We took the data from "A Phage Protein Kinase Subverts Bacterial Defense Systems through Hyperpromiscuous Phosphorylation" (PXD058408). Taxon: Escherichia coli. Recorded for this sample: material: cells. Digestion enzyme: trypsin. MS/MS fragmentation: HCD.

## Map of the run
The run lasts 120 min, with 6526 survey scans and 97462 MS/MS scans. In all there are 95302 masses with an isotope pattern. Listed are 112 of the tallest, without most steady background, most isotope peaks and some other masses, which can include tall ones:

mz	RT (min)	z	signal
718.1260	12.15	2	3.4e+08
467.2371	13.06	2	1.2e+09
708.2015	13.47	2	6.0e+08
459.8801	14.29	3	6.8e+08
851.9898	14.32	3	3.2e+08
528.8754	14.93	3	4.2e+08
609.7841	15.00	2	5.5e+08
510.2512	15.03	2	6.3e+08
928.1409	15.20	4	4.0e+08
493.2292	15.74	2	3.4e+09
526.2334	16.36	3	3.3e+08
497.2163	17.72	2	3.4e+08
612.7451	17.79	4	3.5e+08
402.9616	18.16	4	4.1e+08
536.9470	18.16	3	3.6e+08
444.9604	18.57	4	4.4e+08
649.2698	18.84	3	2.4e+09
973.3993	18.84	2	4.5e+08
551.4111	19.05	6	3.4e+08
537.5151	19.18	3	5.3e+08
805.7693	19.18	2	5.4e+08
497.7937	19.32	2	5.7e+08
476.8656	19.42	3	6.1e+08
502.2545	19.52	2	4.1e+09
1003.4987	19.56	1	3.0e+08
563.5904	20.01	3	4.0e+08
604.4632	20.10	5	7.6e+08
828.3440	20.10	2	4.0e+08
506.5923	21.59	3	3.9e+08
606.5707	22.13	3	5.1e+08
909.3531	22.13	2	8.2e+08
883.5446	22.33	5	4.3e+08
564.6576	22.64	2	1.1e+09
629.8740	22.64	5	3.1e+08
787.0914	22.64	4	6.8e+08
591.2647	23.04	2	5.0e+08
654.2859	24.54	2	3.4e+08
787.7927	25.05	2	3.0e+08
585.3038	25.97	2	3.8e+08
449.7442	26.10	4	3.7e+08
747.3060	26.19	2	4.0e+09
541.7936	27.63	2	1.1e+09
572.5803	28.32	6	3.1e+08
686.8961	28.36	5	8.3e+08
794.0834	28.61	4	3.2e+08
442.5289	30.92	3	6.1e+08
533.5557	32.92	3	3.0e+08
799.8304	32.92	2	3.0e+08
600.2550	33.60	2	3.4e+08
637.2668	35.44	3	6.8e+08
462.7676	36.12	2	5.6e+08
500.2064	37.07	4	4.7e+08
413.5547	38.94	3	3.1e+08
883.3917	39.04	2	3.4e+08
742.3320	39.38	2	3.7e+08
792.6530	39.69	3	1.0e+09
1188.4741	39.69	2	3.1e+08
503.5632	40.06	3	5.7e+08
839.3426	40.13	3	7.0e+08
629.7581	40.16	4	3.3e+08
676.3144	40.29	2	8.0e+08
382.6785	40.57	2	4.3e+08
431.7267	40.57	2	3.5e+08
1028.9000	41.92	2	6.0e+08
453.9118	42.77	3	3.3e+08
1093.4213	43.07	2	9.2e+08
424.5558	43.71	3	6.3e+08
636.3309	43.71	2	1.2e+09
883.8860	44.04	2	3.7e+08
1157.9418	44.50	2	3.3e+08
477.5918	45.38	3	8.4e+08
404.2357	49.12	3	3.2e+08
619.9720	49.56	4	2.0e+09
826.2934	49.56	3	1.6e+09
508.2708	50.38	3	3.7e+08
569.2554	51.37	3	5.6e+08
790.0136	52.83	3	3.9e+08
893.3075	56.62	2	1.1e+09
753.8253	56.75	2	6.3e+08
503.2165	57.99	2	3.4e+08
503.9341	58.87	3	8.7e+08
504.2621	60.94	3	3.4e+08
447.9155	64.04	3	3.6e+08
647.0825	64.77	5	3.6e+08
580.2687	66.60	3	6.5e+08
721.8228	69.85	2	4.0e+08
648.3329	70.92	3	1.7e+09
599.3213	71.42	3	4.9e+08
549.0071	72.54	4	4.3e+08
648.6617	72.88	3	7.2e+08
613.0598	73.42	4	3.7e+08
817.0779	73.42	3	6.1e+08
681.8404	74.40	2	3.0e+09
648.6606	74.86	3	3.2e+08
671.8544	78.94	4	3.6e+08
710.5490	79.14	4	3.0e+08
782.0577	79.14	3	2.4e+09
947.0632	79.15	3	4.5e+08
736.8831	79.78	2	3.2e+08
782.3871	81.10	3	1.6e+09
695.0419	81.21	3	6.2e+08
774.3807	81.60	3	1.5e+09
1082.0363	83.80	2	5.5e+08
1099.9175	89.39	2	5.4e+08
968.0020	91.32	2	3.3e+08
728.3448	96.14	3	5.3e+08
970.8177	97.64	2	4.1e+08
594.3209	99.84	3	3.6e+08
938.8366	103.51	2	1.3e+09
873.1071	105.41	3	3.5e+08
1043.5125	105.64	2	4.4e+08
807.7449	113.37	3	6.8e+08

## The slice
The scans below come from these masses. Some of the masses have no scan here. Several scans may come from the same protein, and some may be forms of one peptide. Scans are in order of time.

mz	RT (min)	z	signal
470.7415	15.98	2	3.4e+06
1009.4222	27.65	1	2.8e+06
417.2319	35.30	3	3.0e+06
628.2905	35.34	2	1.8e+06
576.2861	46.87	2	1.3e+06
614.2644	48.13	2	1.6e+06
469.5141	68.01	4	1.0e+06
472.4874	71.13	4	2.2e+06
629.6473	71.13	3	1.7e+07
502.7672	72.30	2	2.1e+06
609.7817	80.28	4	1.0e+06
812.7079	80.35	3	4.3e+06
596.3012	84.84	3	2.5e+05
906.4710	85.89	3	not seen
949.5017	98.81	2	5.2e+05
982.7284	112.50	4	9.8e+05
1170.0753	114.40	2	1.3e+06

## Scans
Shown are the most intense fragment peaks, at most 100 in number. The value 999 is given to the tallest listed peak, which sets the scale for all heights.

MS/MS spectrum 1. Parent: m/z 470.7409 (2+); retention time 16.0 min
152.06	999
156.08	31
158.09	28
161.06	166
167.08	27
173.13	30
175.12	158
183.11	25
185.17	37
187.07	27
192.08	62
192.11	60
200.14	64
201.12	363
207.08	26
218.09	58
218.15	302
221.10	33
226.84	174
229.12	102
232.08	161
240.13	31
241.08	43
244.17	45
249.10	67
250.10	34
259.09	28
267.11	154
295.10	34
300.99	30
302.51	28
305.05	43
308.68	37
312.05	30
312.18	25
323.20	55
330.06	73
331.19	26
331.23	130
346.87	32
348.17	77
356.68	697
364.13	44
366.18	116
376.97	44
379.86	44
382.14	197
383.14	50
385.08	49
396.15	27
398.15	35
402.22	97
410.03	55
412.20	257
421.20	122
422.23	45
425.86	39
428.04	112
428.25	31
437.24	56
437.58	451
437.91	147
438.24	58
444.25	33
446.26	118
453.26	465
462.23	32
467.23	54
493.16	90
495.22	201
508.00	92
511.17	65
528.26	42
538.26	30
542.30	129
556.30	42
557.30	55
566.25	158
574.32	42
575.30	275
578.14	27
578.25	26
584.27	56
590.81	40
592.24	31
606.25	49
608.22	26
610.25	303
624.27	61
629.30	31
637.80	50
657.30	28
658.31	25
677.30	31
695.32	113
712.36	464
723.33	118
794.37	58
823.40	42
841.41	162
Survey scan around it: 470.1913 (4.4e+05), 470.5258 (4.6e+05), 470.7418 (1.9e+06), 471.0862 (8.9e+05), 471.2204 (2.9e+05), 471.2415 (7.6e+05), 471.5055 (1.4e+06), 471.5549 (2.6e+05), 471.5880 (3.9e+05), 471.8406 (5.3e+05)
Explained peaks:
* 218.15 = y2 +AK
* 331.23 = y3 +I
* 446.26 = y4 +D
* 575.30 = y5 +E
* 712.36 = y6 +H
* 356.68 = y6²⁺
* 841.41 = y7 +E
* 421.20 = y7²⁺
* 229.12 = b2 +VE
* 366.18 = b3 +H
* 495.22 = b4 +E
* 610.25 = b5 +D
* 723.33 = b6 +I
* 794.37 = b7 +A
* 200.14 = y2-H2O
* 428.25 = y4-H2O
* 557.30 = y5-H2O
* 823.40 = y7-H2O
* 412.20 = y7-H2O²⁺
* 348.17 = b3-H2O
* 592.24 = b5-H2O
* 201.12 = a2
* 467.23 = a4
* 462.23 = p-NH3²⁺
* 364.13 = HED-H2O internal
* 382.14 = HED internal
* 396.15 = EHE internal
Sequences that fit:
- VEHEDIAK - 99%
Source protein: Aminopeptidase N (pepN, P04825)

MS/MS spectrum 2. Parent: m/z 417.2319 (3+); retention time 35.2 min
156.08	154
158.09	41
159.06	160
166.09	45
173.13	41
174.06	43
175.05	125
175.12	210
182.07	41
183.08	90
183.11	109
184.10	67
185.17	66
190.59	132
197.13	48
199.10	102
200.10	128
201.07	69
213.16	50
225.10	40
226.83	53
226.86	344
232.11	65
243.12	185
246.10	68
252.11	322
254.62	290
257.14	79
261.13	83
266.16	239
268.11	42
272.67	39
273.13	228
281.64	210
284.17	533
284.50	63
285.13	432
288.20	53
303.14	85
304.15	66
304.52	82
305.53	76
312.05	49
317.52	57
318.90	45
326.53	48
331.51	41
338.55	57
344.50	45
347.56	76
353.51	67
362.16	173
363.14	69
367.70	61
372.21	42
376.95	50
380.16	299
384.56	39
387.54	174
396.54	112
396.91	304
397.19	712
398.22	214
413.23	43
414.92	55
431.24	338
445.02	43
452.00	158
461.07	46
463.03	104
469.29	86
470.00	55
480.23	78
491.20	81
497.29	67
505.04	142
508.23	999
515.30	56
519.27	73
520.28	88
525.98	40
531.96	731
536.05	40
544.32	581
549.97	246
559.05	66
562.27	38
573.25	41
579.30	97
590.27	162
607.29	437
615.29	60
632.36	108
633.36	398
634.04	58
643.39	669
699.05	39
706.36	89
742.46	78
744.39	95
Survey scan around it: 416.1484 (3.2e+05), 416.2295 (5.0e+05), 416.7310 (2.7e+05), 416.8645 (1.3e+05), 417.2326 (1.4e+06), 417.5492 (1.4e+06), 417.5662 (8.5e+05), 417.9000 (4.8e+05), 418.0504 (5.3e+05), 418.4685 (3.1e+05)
Explained peaks:
* 284.17 = y2 +HK
* 431.24 = y3 +F
* 544.32 = y4 +L
* 272.67 = y4²⁺
* 643.39 = y5 +V
* 742.46 = y6 +V
* 252.11 = b2 +HN
* 380.16 = b3 +Q
* 190.59 = b3²⁺
* 508.23 = b4 +Q
* 254.62 = b4²⁺
* 607.29 = b5 +V
* 304.15 = b5²⁺
* 706.36 = b6 +V
* 266.16 = y2-H2O
* 413.23 = y3-H2O
* 362.16 = b3-H2O
* 363.14 = b3-NH3
* 182.07 = b3-NH3²⁺
* 491.20 = b4-NH3
* 246.10 = b4-NH3²⁺
* 590.27 = b5-NH3
* 480.23 = a4
* 579.30 = a5
* 398.22 = LFH internal
* 497.29 = VLFH internal
Sequences that fit:
- HNQQVVLFHK - 99%
Source protein: Dual-action ribosomal maturation protein DarP (darP, P0A8X1)

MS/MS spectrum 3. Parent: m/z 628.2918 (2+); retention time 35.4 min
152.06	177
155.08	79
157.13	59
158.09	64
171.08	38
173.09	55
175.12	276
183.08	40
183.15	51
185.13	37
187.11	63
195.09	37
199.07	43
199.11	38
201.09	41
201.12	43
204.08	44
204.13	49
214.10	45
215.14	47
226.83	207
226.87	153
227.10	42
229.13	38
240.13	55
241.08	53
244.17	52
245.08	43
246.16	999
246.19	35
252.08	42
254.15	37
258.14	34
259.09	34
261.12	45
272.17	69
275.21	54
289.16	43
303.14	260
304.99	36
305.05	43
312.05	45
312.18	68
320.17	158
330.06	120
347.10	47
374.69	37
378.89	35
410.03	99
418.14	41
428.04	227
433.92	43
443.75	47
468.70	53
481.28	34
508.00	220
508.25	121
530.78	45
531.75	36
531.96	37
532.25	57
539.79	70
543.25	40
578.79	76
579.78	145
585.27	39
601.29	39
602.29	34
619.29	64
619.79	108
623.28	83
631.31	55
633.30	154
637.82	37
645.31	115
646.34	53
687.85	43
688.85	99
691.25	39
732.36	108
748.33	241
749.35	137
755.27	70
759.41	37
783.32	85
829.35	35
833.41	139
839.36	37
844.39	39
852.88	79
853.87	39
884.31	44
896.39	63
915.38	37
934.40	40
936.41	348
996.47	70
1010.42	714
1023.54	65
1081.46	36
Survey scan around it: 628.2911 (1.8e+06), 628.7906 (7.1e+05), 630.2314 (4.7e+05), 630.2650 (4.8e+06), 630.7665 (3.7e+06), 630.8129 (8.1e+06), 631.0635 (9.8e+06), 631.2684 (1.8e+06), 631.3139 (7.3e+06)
Explained peaks:
* 175.12 = y1 +R
* 246.16 = y2 +A
* 508.25 = y4 +FD
* 623.28 = y5 +D
* 839.36 = y7 +TD
* 936.41 = y8 +P
* 468.70 = y8²⁺
* 320.17 = b2 +YR
* 633.30 = b5 +PTD
* 748.33 = b6 +D
* 1010.42 = b8 +FD
* 1081.46 = b9 +A
* 158.09 = y1-NH3
* 229.13 = y2-NH3
* 303.14 = b2-NH3
* 619.29 = p-H2O²⁺
* 199.11 = PT internal
* 691.25 = PTDDFD internal
Sequences that fit:
- YRPTDDFDAR - 99%
Source protein: Nucleoid occlusion factor SlmA (slmA, Q8X580)

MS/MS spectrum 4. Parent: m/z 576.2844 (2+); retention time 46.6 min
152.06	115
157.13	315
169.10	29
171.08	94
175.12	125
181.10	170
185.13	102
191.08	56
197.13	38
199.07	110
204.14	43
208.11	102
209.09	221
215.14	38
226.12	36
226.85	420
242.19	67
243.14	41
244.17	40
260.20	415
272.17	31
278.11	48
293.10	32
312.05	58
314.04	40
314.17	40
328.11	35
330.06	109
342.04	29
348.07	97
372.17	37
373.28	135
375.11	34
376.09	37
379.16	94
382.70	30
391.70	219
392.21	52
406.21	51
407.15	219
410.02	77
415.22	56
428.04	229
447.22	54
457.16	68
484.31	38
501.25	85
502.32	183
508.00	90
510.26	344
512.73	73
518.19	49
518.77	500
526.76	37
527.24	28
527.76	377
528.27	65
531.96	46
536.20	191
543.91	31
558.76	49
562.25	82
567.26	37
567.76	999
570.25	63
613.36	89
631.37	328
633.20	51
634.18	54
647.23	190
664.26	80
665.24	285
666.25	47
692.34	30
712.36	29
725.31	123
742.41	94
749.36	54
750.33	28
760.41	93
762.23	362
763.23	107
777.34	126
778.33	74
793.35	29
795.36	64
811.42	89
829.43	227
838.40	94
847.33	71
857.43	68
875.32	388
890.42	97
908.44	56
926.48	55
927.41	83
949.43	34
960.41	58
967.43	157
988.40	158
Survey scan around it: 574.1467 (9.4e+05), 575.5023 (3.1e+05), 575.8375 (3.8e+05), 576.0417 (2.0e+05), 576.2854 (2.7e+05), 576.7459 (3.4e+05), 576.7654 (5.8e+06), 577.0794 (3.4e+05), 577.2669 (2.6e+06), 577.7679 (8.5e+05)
Explained peaks:
* 204.14 = y2 +GK
* 447.22 = y4 +NE
* 562.25 = y5 +D
* 725.31 = y6 +Y
* 838.40 = y7 +L
* 967.43 = y8 +E
* 185.13 = b2 +AI
* 314.17 = b3 +E
* 949.43 = y8-H2O
* 157.13 = a2
Sequences that fit:
- AIELYDNEGK - 80%
- none of these - 20%
Source protein: Aminopeptidase N (pepN, P04825), if the peptide is right

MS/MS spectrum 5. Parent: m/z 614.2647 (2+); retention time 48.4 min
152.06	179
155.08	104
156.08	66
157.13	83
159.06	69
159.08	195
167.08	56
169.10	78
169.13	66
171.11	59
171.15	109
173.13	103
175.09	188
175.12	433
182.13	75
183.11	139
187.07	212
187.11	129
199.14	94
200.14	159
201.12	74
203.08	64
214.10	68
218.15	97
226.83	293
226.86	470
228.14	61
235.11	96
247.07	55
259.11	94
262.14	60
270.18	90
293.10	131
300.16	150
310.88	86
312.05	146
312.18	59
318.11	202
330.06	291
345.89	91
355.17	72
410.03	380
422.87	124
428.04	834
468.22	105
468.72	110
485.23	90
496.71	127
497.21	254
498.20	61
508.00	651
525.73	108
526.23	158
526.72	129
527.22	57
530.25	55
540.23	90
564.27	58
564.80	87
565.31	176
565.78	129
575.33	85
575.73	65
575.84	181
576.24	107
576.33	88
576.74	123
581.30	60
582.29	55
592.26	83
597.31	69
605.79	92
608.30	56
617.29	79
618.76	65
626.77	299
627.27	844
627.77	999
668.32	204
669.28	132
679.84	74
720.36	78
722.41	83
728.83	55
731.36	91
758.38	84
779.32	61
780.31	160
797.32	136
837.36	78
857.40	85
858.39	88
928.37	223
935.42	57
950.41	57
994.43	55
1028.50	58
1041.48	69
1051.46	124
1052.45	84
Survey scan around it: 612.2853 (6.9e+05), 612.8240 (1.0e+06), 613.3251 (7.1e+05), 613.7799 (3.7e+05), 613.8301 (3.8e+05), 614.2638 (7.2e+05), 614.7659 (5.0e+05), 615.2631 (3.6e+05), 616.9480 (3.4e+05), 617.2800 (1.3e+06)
Explained peaks:
* 262.14 = y2 +DK
* 540.23 = y4 +YD
* 669.28 = y5 +E
* 797.32 = y6 +Q
* 928.37 = y7 +M
* 1041.48 = y8 +L
* 187.07 = b2 +DA
* 300.16 = b3 +L
* 779.32 = y6-H2O
* 780.31 = y6-NH3
* 159.08 = a2
Sequences that fit:
- DALMQEYDDK - 90%
Source protein: Aminopeptidase N (pepN, P04825)

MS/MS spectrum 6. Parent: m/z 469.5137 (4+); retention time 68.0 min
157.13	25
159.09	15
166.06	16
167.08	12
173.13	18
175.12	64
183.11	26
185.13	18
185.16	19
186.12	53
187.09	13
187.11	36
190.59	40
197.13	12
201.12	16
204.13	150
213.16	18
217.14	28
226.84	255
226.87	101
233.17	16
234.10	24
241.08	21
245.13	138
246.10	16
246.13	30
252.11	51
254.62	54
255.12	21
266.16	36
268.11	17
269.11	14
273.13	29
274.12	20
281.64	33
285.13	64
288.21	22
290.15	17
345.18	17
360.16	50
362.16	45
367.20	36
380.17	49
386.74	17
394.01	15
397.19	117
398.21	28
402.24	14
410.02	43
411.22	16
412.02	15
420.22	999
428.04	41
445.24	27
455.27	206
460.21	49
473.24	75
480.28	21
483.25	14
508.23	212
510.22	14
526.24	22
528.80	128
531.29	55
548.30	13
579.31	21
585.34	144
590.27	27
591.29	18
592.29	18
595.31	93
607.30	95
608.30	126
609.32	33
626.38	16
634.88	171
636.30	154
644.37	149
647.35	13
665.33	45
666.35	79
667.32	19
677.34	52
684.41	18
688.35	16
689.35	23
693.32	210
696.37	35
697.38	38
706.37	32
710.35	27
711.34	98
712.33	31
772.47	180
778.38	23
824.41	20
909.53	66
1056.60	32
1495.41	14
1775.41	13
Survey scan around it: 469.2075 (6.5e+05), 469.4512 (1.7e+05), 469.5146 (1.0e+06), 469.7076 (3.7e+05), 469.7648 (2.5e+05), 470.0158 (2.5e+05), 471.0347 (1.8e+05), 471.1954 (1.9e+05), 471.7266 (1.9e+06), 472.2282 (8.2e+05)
Relative to scan 2, this peptide measures about 625.35 Da heavier. Shared peaks include that scan's b2, b3, b3²⁺, b4, b4²⁺, b5 and b6. Shifted by that mass, divided by the ion's charge: scan 2's y2 to 909.53 (y7 here), y3 to 1056.60 (y8 here), y4²⁺ to 585.34 (y9²⁺ here).
Explained peaks:
* 175.12 = y1 +R
* 288.21 = y2 +L
* 402.24 = y3 +N
* 531.29 = y4 +E
* 644.37 = y5 +L
* 772.47 = y6 +K
* 386.74 = y6²⁺
* 909.53 = y7 +H
* 455.27 = y7²⁺
* 1056.60 = y8 +F
* 528.80 = y8²⁺
* 585.34 = y9²⁺ +L
* 634.88 = y10²⁺ +V
* 684.41 = y11²⁺ +V
* 252.11 = b2 +HN
* 380.17 = b3 +Q
* 190.59 = b3²⁺
* 508.23 = b4 +Q
* 254.62 = b4²⁺
* 607.30 = b5 +V
* 706.37 = b6 +V
* 234.10 = b2-H2O
* 362.16 = b3-H2O
* 246.10 = b4-NH3²⁺
* 590.27 = b5-NH3
* 688.35 = b6-H2O
Sequences that fit:
- HNQQVVLFHKLENLR - 99%
Source protein: Dual-action ribosomal maturation protein DarP (darP, P0A8X1)

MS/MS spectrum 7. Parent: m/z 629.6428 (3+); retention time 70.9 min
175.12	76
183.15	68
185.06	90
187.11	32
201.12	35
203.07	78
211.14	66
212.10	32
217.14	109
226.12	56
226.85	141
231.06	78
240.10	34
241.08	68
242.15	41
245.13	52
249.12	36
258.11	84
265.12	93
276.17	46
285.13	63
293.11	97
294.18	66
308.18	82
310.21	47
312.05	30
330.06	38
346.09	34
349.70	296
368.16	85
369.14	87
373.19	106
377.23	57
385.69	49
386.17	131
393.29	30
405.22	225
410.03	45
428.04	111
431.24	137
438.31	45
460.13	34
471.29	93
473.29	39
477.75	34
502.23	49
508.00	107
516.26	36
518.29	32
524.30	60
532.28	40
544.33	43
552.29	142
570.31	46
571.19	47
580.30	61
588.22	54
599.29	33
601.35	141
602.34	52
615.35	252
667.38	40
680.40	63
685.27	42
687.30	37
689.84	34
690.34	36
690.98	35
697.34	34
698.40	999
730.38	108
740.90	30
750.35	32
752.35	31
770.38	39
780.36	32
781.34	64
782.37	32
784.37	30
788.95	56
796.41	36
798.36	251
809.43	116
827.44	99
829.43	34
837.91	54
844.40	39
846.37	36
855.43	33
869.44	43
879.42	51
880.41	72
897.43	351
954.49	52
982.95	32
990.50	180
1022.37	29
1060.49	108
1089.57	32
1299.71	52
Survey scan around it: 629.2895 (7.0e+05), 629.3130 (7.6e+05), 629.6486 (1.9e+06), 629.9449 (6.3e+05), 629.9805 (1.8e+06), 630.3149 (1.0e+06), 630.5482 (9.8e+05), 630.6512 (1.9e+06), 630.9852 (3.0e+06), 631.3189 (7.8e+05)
Explained peaks:
* 294.18 = y2 +FK
* 431.24 = y3 +H
* 544.33 = y4 +L
* 601.35 = y5 +G
* 698.40 = y6 +P
* 349.70 = y6²⁺
* 827.44 = y7 +E
* 990.50 = y8 +Y
* 1089.57 = y9 +V
* 1299.71 = y11 +PL
* 231.06 = b2 +DD
* 346.09 = b3 +D
* 460.13 = b4 +N
* 588.22 = b5 +K
* 685.27 = b6 +P
* 798.36 = b7 +L
* 897.43 = b8 +V
* 1060.49 = b9 +Y
* 276.17 = y2-H2O
* 809.43 = y7-H2O
* 405.22 = y7-H2O²⁺
* 780.36 = b7-H2O
* 781.34 = b7-NH3
* 879.42 = b8-H2O
* 880.41 = b8-NH3
* 203.07 = a2
* 869.44 = a8
* 183.15 = PL-CO internal
* 211.14 = PL internal
* 265.12 = YE-CO internal
* 285.13 = HF internal
* 293.11 = YE internal
* 310.21 = PLV internal
* 438.31 = KPLV internal
* 552.29 = PGLHF internal
Sequences that fit:
- DDDNKPLVYEPGLHFK - 90%
Source protein: Modulator of FtsH protease HflC (hflC, P0ABC5)

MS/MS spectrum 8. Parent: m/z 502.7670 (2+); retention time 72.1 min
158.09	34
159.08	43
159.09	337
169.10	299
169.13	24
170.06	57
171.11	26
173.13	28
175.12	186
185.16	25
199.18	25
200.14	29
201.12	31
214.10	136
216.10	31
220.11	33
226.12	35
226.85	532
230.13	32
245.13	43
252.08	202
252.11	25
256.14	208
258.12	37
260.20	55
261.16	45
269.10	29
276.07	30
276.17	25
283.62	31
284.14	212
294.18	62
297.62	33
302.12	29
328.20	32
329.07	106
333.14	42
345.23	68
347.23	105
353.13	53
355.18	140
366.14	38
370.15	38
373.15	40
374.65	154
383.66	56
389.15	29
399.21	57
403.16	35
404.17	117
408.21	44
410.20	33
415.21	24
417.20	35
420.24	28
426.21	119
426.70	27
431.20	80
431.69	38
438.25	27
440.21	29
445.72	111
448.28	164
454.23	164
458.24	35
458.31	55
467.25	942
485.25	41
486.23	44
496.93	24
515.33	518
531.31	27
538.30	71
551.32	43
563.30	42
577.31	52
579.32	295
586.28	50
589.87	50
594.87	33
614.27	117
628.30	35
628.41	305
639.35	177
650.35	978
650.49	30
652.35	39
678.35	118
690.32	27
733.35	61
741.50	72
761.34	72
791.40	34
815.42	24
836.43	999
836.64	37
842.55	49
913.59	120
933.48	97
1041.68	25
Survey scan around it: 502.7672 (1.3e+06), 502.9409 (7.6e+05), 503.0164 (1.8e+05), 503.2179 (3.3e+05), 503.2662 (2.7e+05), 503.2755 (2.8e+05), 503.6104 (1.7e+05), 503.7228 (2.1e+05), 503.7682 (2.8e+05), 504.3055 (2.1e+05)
Explained peaks:
* 260.20 = y2 +LK
* 347.23 = y3 +S
* 448.28 = y4 +T
* 579.32 = y5 +M
* 650.35 = y6 +A
* 836.43 = y7 +W
* 933.48 = y8 +P
* 467.25 = y8²⁺
* 169.10 = b2 +AP
* 355.18 = b3 +W
* 410.20 = y7-NH3²⁺
* 458.24 = y8-H2O²⁺
* 173.13 = SL-CO internal
* 201.12 = SL internal
* 230.13 = WA-CO internal
* 256.14 = PW-CO internal
* 258.12 = WA internal
* 284.14 = PW internal
* 159.09 = immonium W
Sequences that fit:
- APWAMTSLK - 99%
Source protein: Aminopeptidase N (pepN, P04825)

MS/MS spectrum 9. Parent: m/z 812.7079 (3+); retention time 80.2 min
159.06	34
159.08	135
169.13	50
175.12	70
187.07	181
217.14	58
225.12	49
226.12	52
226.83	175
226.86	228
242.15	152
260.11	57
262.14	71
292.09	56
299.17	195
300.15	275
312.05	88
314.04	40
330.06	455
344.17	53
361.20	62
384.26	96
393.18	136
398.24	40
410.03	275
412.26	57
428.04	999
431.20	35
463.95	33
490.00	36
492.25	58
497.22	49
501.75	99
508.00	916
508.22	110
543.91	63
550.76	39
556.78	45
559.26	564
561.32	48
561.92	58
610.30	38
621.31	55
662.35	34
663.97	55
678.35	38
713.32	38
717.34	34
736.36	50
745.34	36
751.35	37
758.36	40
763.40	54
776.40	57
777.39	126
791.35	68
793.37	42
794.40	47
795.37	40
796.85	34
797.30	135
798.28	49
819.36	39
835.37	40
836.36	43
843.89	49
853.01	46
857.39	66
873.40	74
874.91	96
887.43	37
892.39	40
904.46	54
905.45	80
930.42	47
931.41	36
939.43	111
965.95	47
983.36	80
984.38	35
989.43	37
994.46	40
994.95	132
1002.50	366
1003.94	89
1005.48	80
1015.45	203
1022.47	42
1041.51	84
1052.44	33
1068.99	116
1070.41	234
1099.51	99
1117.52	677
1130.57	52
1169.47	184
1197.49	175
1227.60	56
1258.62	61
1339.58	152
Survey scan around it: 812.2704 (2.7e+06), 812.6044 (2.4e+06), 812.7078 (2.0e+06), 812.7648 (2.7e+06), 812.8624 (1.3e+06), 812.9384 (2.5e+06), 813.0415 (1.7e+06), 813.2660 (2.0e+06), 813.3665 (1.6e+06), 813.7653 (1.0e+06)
Compared with scan 5, the neutral mass is about 1208.59 Da heavier. Recurring here: that scan's b2, b3 and y2.
Explained peaks:
* 262.14 = y2 +DK
* 393.18 = y3 +M
* 492.25 = y4 +V
* 662.35 = y6 +GL
* 776.40 = y7 +N
* 904.46 = y8 +Q
* 1041.51 = y9 +H
* 1227.60 = y10 +W
* 678.35 = y11²⁺ +K
* 793.37 = y13²⁺ +DD
* 874.91 = y14²⁺ +Y
* 939.43 = y15²⁺ +E
* 1068.99 = y17²⁺ +MQ
* 187.07 = b2 +DA
* 300.15 = b3 +L
* 431.20 = b4 +M
* 559.26 = b5 +Q
* 1022.47 = b17²⁺
* 887.43 = y8-NH3
* 930.42 = y15-H2O²⁺
* 994.46 = y16-H2O²⁺
* 994.95 = y16-NH3²⁺
* 159.08 = a2
Sequences that fit:
- DALMQEYDDKWHQNGLVMDK - 99%
Source protein: Aminopeptidase N (pepN, P04825)

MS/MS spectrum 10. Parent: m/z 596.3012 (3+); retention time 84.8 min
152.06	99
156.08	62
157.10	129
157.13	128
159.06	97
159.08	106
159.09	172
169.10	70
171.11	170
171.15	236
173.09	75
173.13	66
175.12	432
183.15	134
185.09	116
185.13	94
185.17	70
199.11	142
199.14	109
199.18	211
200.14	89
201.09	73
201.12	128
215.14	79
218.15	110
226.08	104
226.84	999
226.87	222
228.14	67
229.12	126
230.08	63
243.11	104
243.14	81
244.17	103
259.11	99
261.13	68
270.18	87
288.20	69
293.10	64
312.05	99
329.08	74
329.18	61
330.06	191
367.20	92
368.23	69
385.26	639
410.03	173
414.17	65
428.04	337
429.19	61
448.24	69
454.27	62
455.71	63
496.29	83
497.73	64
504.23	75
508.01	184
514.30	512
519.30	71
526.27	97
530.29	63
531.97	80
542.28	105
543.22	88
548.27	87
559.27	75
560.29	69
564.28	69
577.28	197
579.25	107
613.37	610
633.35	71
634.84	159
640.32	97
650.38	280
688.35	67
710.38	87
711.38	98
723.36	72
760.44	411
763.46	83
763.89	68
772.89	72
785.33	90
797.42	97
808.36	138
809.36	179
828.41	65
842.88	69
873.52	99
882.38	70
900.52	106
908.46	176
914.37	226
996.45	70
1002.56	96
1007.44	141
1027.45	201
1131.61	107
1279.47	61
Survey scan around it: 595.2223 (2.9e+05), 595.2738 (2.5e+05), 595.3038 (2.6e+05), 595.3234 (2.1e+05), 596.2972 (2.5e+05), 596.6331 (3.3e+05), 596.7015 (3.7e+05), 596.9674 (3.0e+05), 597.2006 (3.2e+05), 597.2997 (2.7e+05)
Explained peaks:
* 175.12 = y1 +R
* 288.20 = y2 +I
* 385.26 = y3 +P
* 514.30 = y4 +E
* 613.37 = y5 +V
* 760.44 = y6 +F
* 873.52 = y7 +L
* 1002.56 = y8 +E
* 1131.61 = y9 +E
* 634.84 = y10²⁺ +H
* 772.89 = y12²⁺ +EF
* 243.11 = b2 +NQ
* 785.33 = b6
* 914.37 = b7 +E
* 1027.45 = b8 +L
* 368.23 = y3-NH3
* 496.29 = y4-H2O
* 763.89 = y12-H2O²⁺
* 828.41 = y13-NH3²⁺
* 226.08 = b2-NH3
* 579.25 = b9-NH3²⁺
* 543.22 = EFHE internal
Sequences that fit:
- NQEFHEELFVEPIR - 99%

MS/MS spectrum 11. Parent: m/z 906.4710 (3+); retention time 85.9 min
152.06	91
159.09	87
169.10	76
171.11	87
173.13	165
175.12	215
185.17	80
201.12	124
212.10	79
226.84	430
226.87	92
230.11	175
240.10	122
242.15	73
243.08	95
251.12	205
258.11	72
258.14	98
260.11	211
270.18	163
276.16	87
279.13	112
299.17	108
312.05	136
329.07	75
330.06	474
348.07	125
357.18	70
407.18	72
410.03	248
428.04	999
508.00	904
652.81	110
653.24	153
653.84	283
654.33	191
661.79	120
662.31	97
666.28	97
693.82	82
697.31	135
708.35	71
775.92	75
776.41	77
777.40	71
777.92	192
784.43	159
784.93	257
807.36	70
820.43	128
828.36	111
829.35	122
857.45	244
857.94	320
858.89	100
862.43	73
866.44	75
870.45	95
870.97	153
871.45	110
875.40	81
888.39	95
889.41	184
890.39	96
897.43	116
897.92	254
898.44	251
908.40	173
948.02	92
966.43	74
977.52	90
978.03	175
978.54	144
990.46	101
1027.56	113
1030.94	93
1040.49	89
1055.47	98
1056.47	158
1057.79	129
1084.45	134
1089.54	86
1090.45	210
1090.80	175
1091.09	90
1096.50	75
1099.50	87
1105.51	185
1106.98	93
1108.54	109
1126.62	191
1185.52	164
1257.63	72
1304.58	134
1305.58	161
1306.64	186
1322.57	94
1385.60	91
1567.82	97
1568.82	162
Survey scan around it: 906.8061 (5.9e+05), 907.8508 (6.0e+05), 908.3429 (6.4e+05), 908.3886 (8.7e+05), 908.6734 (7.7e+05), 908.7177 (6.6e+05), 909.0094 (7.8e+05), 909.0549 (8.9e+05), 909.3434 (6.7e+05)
Explained peaks: none
Sequences that fit: no peptide assigned

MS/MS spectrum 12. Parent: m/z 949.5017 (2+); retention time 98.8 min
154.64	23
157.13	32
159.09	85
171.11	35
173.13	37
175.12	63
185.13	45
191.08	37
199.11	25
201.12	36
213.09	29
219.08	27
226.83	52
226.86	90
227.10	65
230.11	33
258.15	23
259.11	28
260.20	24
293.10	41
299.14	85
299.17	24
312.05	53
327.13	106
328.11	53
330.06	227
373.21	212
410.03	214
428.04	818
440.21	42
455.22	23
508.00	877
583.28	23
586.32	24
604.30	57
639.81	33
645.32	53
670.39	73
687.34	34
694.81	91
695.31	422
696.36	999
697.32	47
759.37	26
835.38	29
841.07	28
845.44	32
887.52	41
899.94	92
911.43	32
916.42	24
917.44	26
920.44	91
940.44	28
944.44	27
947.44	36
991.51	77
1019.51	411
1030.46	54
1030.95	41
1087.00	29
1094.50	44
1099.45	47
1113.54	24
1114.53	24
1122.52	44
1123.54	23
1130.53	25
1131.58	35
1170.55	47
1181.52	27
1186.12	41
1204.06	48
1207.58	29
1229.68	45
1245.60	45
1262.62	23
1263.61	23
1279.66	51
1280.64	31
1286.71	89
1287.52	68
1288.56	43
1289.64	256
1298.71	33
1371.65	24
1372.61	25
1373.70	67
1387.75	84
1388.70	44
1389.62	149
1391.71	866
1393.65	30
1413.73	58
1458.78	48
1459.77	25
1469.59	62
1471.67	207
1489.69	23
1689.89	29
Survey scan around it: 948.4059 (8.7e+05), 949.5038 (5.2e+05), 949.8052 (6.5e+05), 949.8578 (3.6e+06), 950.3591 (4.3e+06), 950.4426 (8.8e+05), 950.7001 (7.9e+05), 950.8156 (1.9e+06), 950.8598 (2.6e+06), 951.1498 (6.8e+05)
Explained peaks:
* 260.20 = y2 +LK
* 887.52 = y8
* 1229.68 = y12
* 1387.75 = y14 +TG
* 1458.78 = y15 +A
* 327.13 = b2 +YY
* 299.14 = a2
Sequences that fit:
- YYLATGGGDISQAEVLLK - 90%
Source protein: Modulator of FtsH protease HflC (hflC, P0ABC5)

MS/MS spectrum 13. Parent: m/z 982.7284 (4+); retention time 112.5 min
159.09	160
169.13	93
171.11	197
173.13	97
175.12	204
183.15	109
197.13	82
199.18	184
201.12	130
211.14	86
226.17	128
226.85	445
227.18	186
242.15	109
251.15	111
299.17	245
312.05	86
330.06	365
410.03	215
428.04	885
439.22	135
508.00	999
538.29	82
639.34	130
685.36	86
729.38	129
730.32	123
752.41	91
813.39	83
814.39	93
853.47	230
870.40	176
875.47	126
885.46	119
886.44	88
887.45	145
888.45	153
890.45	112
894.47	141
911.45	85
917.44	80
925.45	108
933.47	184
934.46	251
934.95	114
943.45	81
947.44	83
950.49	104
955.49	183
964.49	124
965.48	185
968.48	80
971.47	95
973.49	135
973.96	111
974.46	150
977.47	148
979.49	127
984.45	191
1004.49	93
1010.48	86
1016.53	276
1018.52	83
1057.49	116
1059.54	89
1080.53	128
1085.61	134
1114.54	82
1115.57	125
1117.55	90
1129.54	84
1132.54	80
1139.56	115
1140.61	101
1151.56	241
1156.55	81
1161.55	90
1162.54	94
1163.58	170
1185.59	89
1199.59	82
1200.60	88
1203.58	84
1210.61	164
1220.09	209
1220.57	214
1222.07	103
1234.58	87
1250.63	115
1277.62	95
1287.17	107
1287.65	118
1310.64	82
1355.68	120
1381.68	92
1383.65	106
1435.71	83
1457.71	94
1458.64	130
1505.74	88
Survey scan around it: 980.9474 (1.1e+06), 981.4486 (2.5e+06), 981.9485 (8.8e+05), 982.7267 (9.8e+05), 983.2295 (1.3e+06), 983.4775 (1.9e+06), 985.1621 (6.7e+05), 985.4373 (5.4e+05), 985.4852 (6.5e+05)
Explained peaks:
* 439.22 = y3 +YEK
* 538.29 = y4 +V
* 639.34 = y5 +T
* 752.41 = y6 +L
* 853.47 = y7 +T
* 1016.53 = y8 +Y
* 1163.58 = y9 +F
* 1277.62 = y10 +N
* 1355.68 = y22²⁺
* 1161.55 = y30³⁺
* 171.11 = b2 +GL
* 299.17 = b3 +Q
* 1203.58 = b22²⁺
* 971.47 = b26³⁺
Sequences that fit:
- GLQFAEDASPMAHPIRPDMVIEMNNFYTLTVYEK - 90%
Source protein: Aminopeptidase N (pepN, P04825)

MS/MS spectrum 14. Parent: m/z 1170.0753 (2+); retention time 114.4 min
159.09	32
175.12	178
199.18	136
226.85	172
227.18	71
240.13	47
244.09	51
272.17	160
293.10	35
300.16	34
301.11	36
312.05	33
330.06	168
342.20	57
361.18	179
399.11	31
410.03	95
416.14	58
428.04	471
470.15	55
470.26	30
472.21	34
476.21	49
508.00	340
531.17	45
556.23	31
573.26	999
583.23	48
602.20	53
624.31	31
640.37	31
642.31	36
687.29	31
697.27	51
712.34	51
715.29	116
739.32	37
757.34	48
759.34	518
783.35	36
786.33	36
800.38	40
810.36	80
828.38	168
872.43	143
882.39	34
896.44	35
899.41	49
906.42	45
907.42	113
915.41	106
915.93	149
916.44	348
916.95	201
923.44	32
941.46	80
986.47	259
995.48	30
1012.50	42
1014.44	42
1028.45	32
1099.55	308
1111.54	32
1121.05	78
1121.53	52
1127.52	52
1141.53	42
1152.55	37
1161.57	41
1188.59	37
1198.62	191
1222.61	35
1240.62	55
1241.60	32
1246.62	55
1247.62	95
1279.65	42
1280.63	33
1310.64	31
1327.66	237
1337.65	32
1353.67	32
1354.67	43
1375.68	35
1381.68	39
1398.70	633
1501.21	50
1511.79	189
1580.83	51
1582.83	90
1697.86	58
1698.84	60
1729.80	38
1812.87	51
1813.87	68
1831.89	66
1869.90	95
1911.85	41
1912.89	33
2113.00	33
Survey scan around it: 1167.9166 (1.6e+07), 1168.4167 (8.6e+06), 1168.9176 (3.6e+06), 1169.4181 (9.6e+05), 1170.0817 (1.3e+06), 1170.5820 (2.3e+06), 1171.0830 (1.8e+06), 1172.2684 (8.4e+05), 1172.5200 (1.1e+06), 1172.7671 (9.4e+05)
Explained peaks:
* 175.12 = y1 +R
* 361.18 = y3 +AD
* 476.21 = y4 +D
* 573.26 = y5 +P
* 759.34 = y6 +W
* 872.43 = y7 +L
* 986.47 = y8 +N
* 1099.55 = y9 +L
* 1198.62 = y10 +V
* 1327.66 = y11 +E
* 1398.70 = y12 +A
* 1511.79 = y13 +I
* 1582.83 = y14 +A
* 1697.86 = y15 +D
* 1812.87 = y16 +D
* 1869.90 = y17 +G
* 2113.00 = y19 +DQ
* 227.18 = b2 +LI
* 342.20 = b3 +D
* 470.26 = b4 +Q
* 642.31 = b6 +GD
* 757.34 = b7 +D
* 828.38 = b8 +A
* 941.46 = b9 +I
* 1012.50 = b10 +A
* 1141.53 = b11 +E
* 1580.83 = b15
* 556.23 = y5-NH3
* 1310.64 = y11-NH3
* 1381.68 = y12-NH3
* 624.31 = b6-H2O
* 739.32 = b7-H2O
* 810.36 = b8-H2O
* 923.44 = b9-H2O
* 995.48 = b10-NH3
* 199.18 = a2
* 800.38 = a8
* 1161.57 = p-NH3²⁺
* 244.09 = DQ internal
* 300.16 = DAI internal
* 301.11 = DQG internal
* 416.14 = DQGD internal
* 159.09 = immonium W
* 1813.87 = y16 M+1
Sequences that fit:
- LIDQGDDAIAEVLNLWPDADR - 99%
Source protein: Dual-action ribosomal maturation protein DarP (darP, P0A8X1)

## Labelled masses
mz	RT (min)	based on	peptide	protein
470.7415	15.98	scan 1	VEHEDIAK	pepN
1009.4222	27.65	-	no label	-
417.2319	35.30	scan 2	HNQQVVLFHK	darP
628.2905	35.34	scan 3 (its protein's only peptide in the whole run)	YRPTDDFDAR	slmA (rests on one peptide)
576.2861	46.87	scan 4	AIELYDNEGK (uncertain)	pepN, if the peptide is right
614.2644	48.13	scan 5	DALMQEYDDK	pepN
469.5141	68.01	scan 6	HNQQVVLFHKLENLR	darP
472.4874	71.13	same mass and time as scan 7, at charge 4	DDDNKPLVYEPGLHFK	hflC
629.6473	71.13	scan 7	DDDNKPLVYEPGLHFK	hflC
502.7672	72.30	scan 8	APWAMTSLK	pepN
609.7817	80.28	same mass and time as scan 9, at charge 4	DALMQEYDDKWHQNGLVMDK	pepN
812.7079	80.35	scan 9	DALMQEYDDKWHQNGLVMDK	pepN
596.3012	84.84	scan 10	NQEFHEELFVEPIR	-
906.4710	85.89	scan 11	no label	-
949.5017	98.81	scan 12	YYLATGGGDISQAEVLLK	hflC
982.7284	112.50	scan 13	GLQFAEDASPMAHPIRPDMVIEMNNFYTLTVYEK	pepN
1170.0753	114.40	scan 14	LIDQGDDAIAEVLNLWPDADR	darP

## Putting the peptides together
- Scans 1, 5, 8, 9 and 13: 5 peptides of Aminopeptidase N (pepN, P04825). These scans cover residues 223-231, 350-383, 670-677 and 729-748 of its 870 residues. Scan 4 may belong here too.
- Scans 2, 6 and 14: 3 peptides of Dual-action ribosomal maturation protein DarP (darP, P0A8X1). These scans cover residues 108-122 and 125-145 of its 183 residues.
- Scans 7 and 12: 2 peptides of Modulator of FtsH protease HflC (hflC, P0ABC5). These scans cover residues 40-55 and 103-120 of its 334 residues.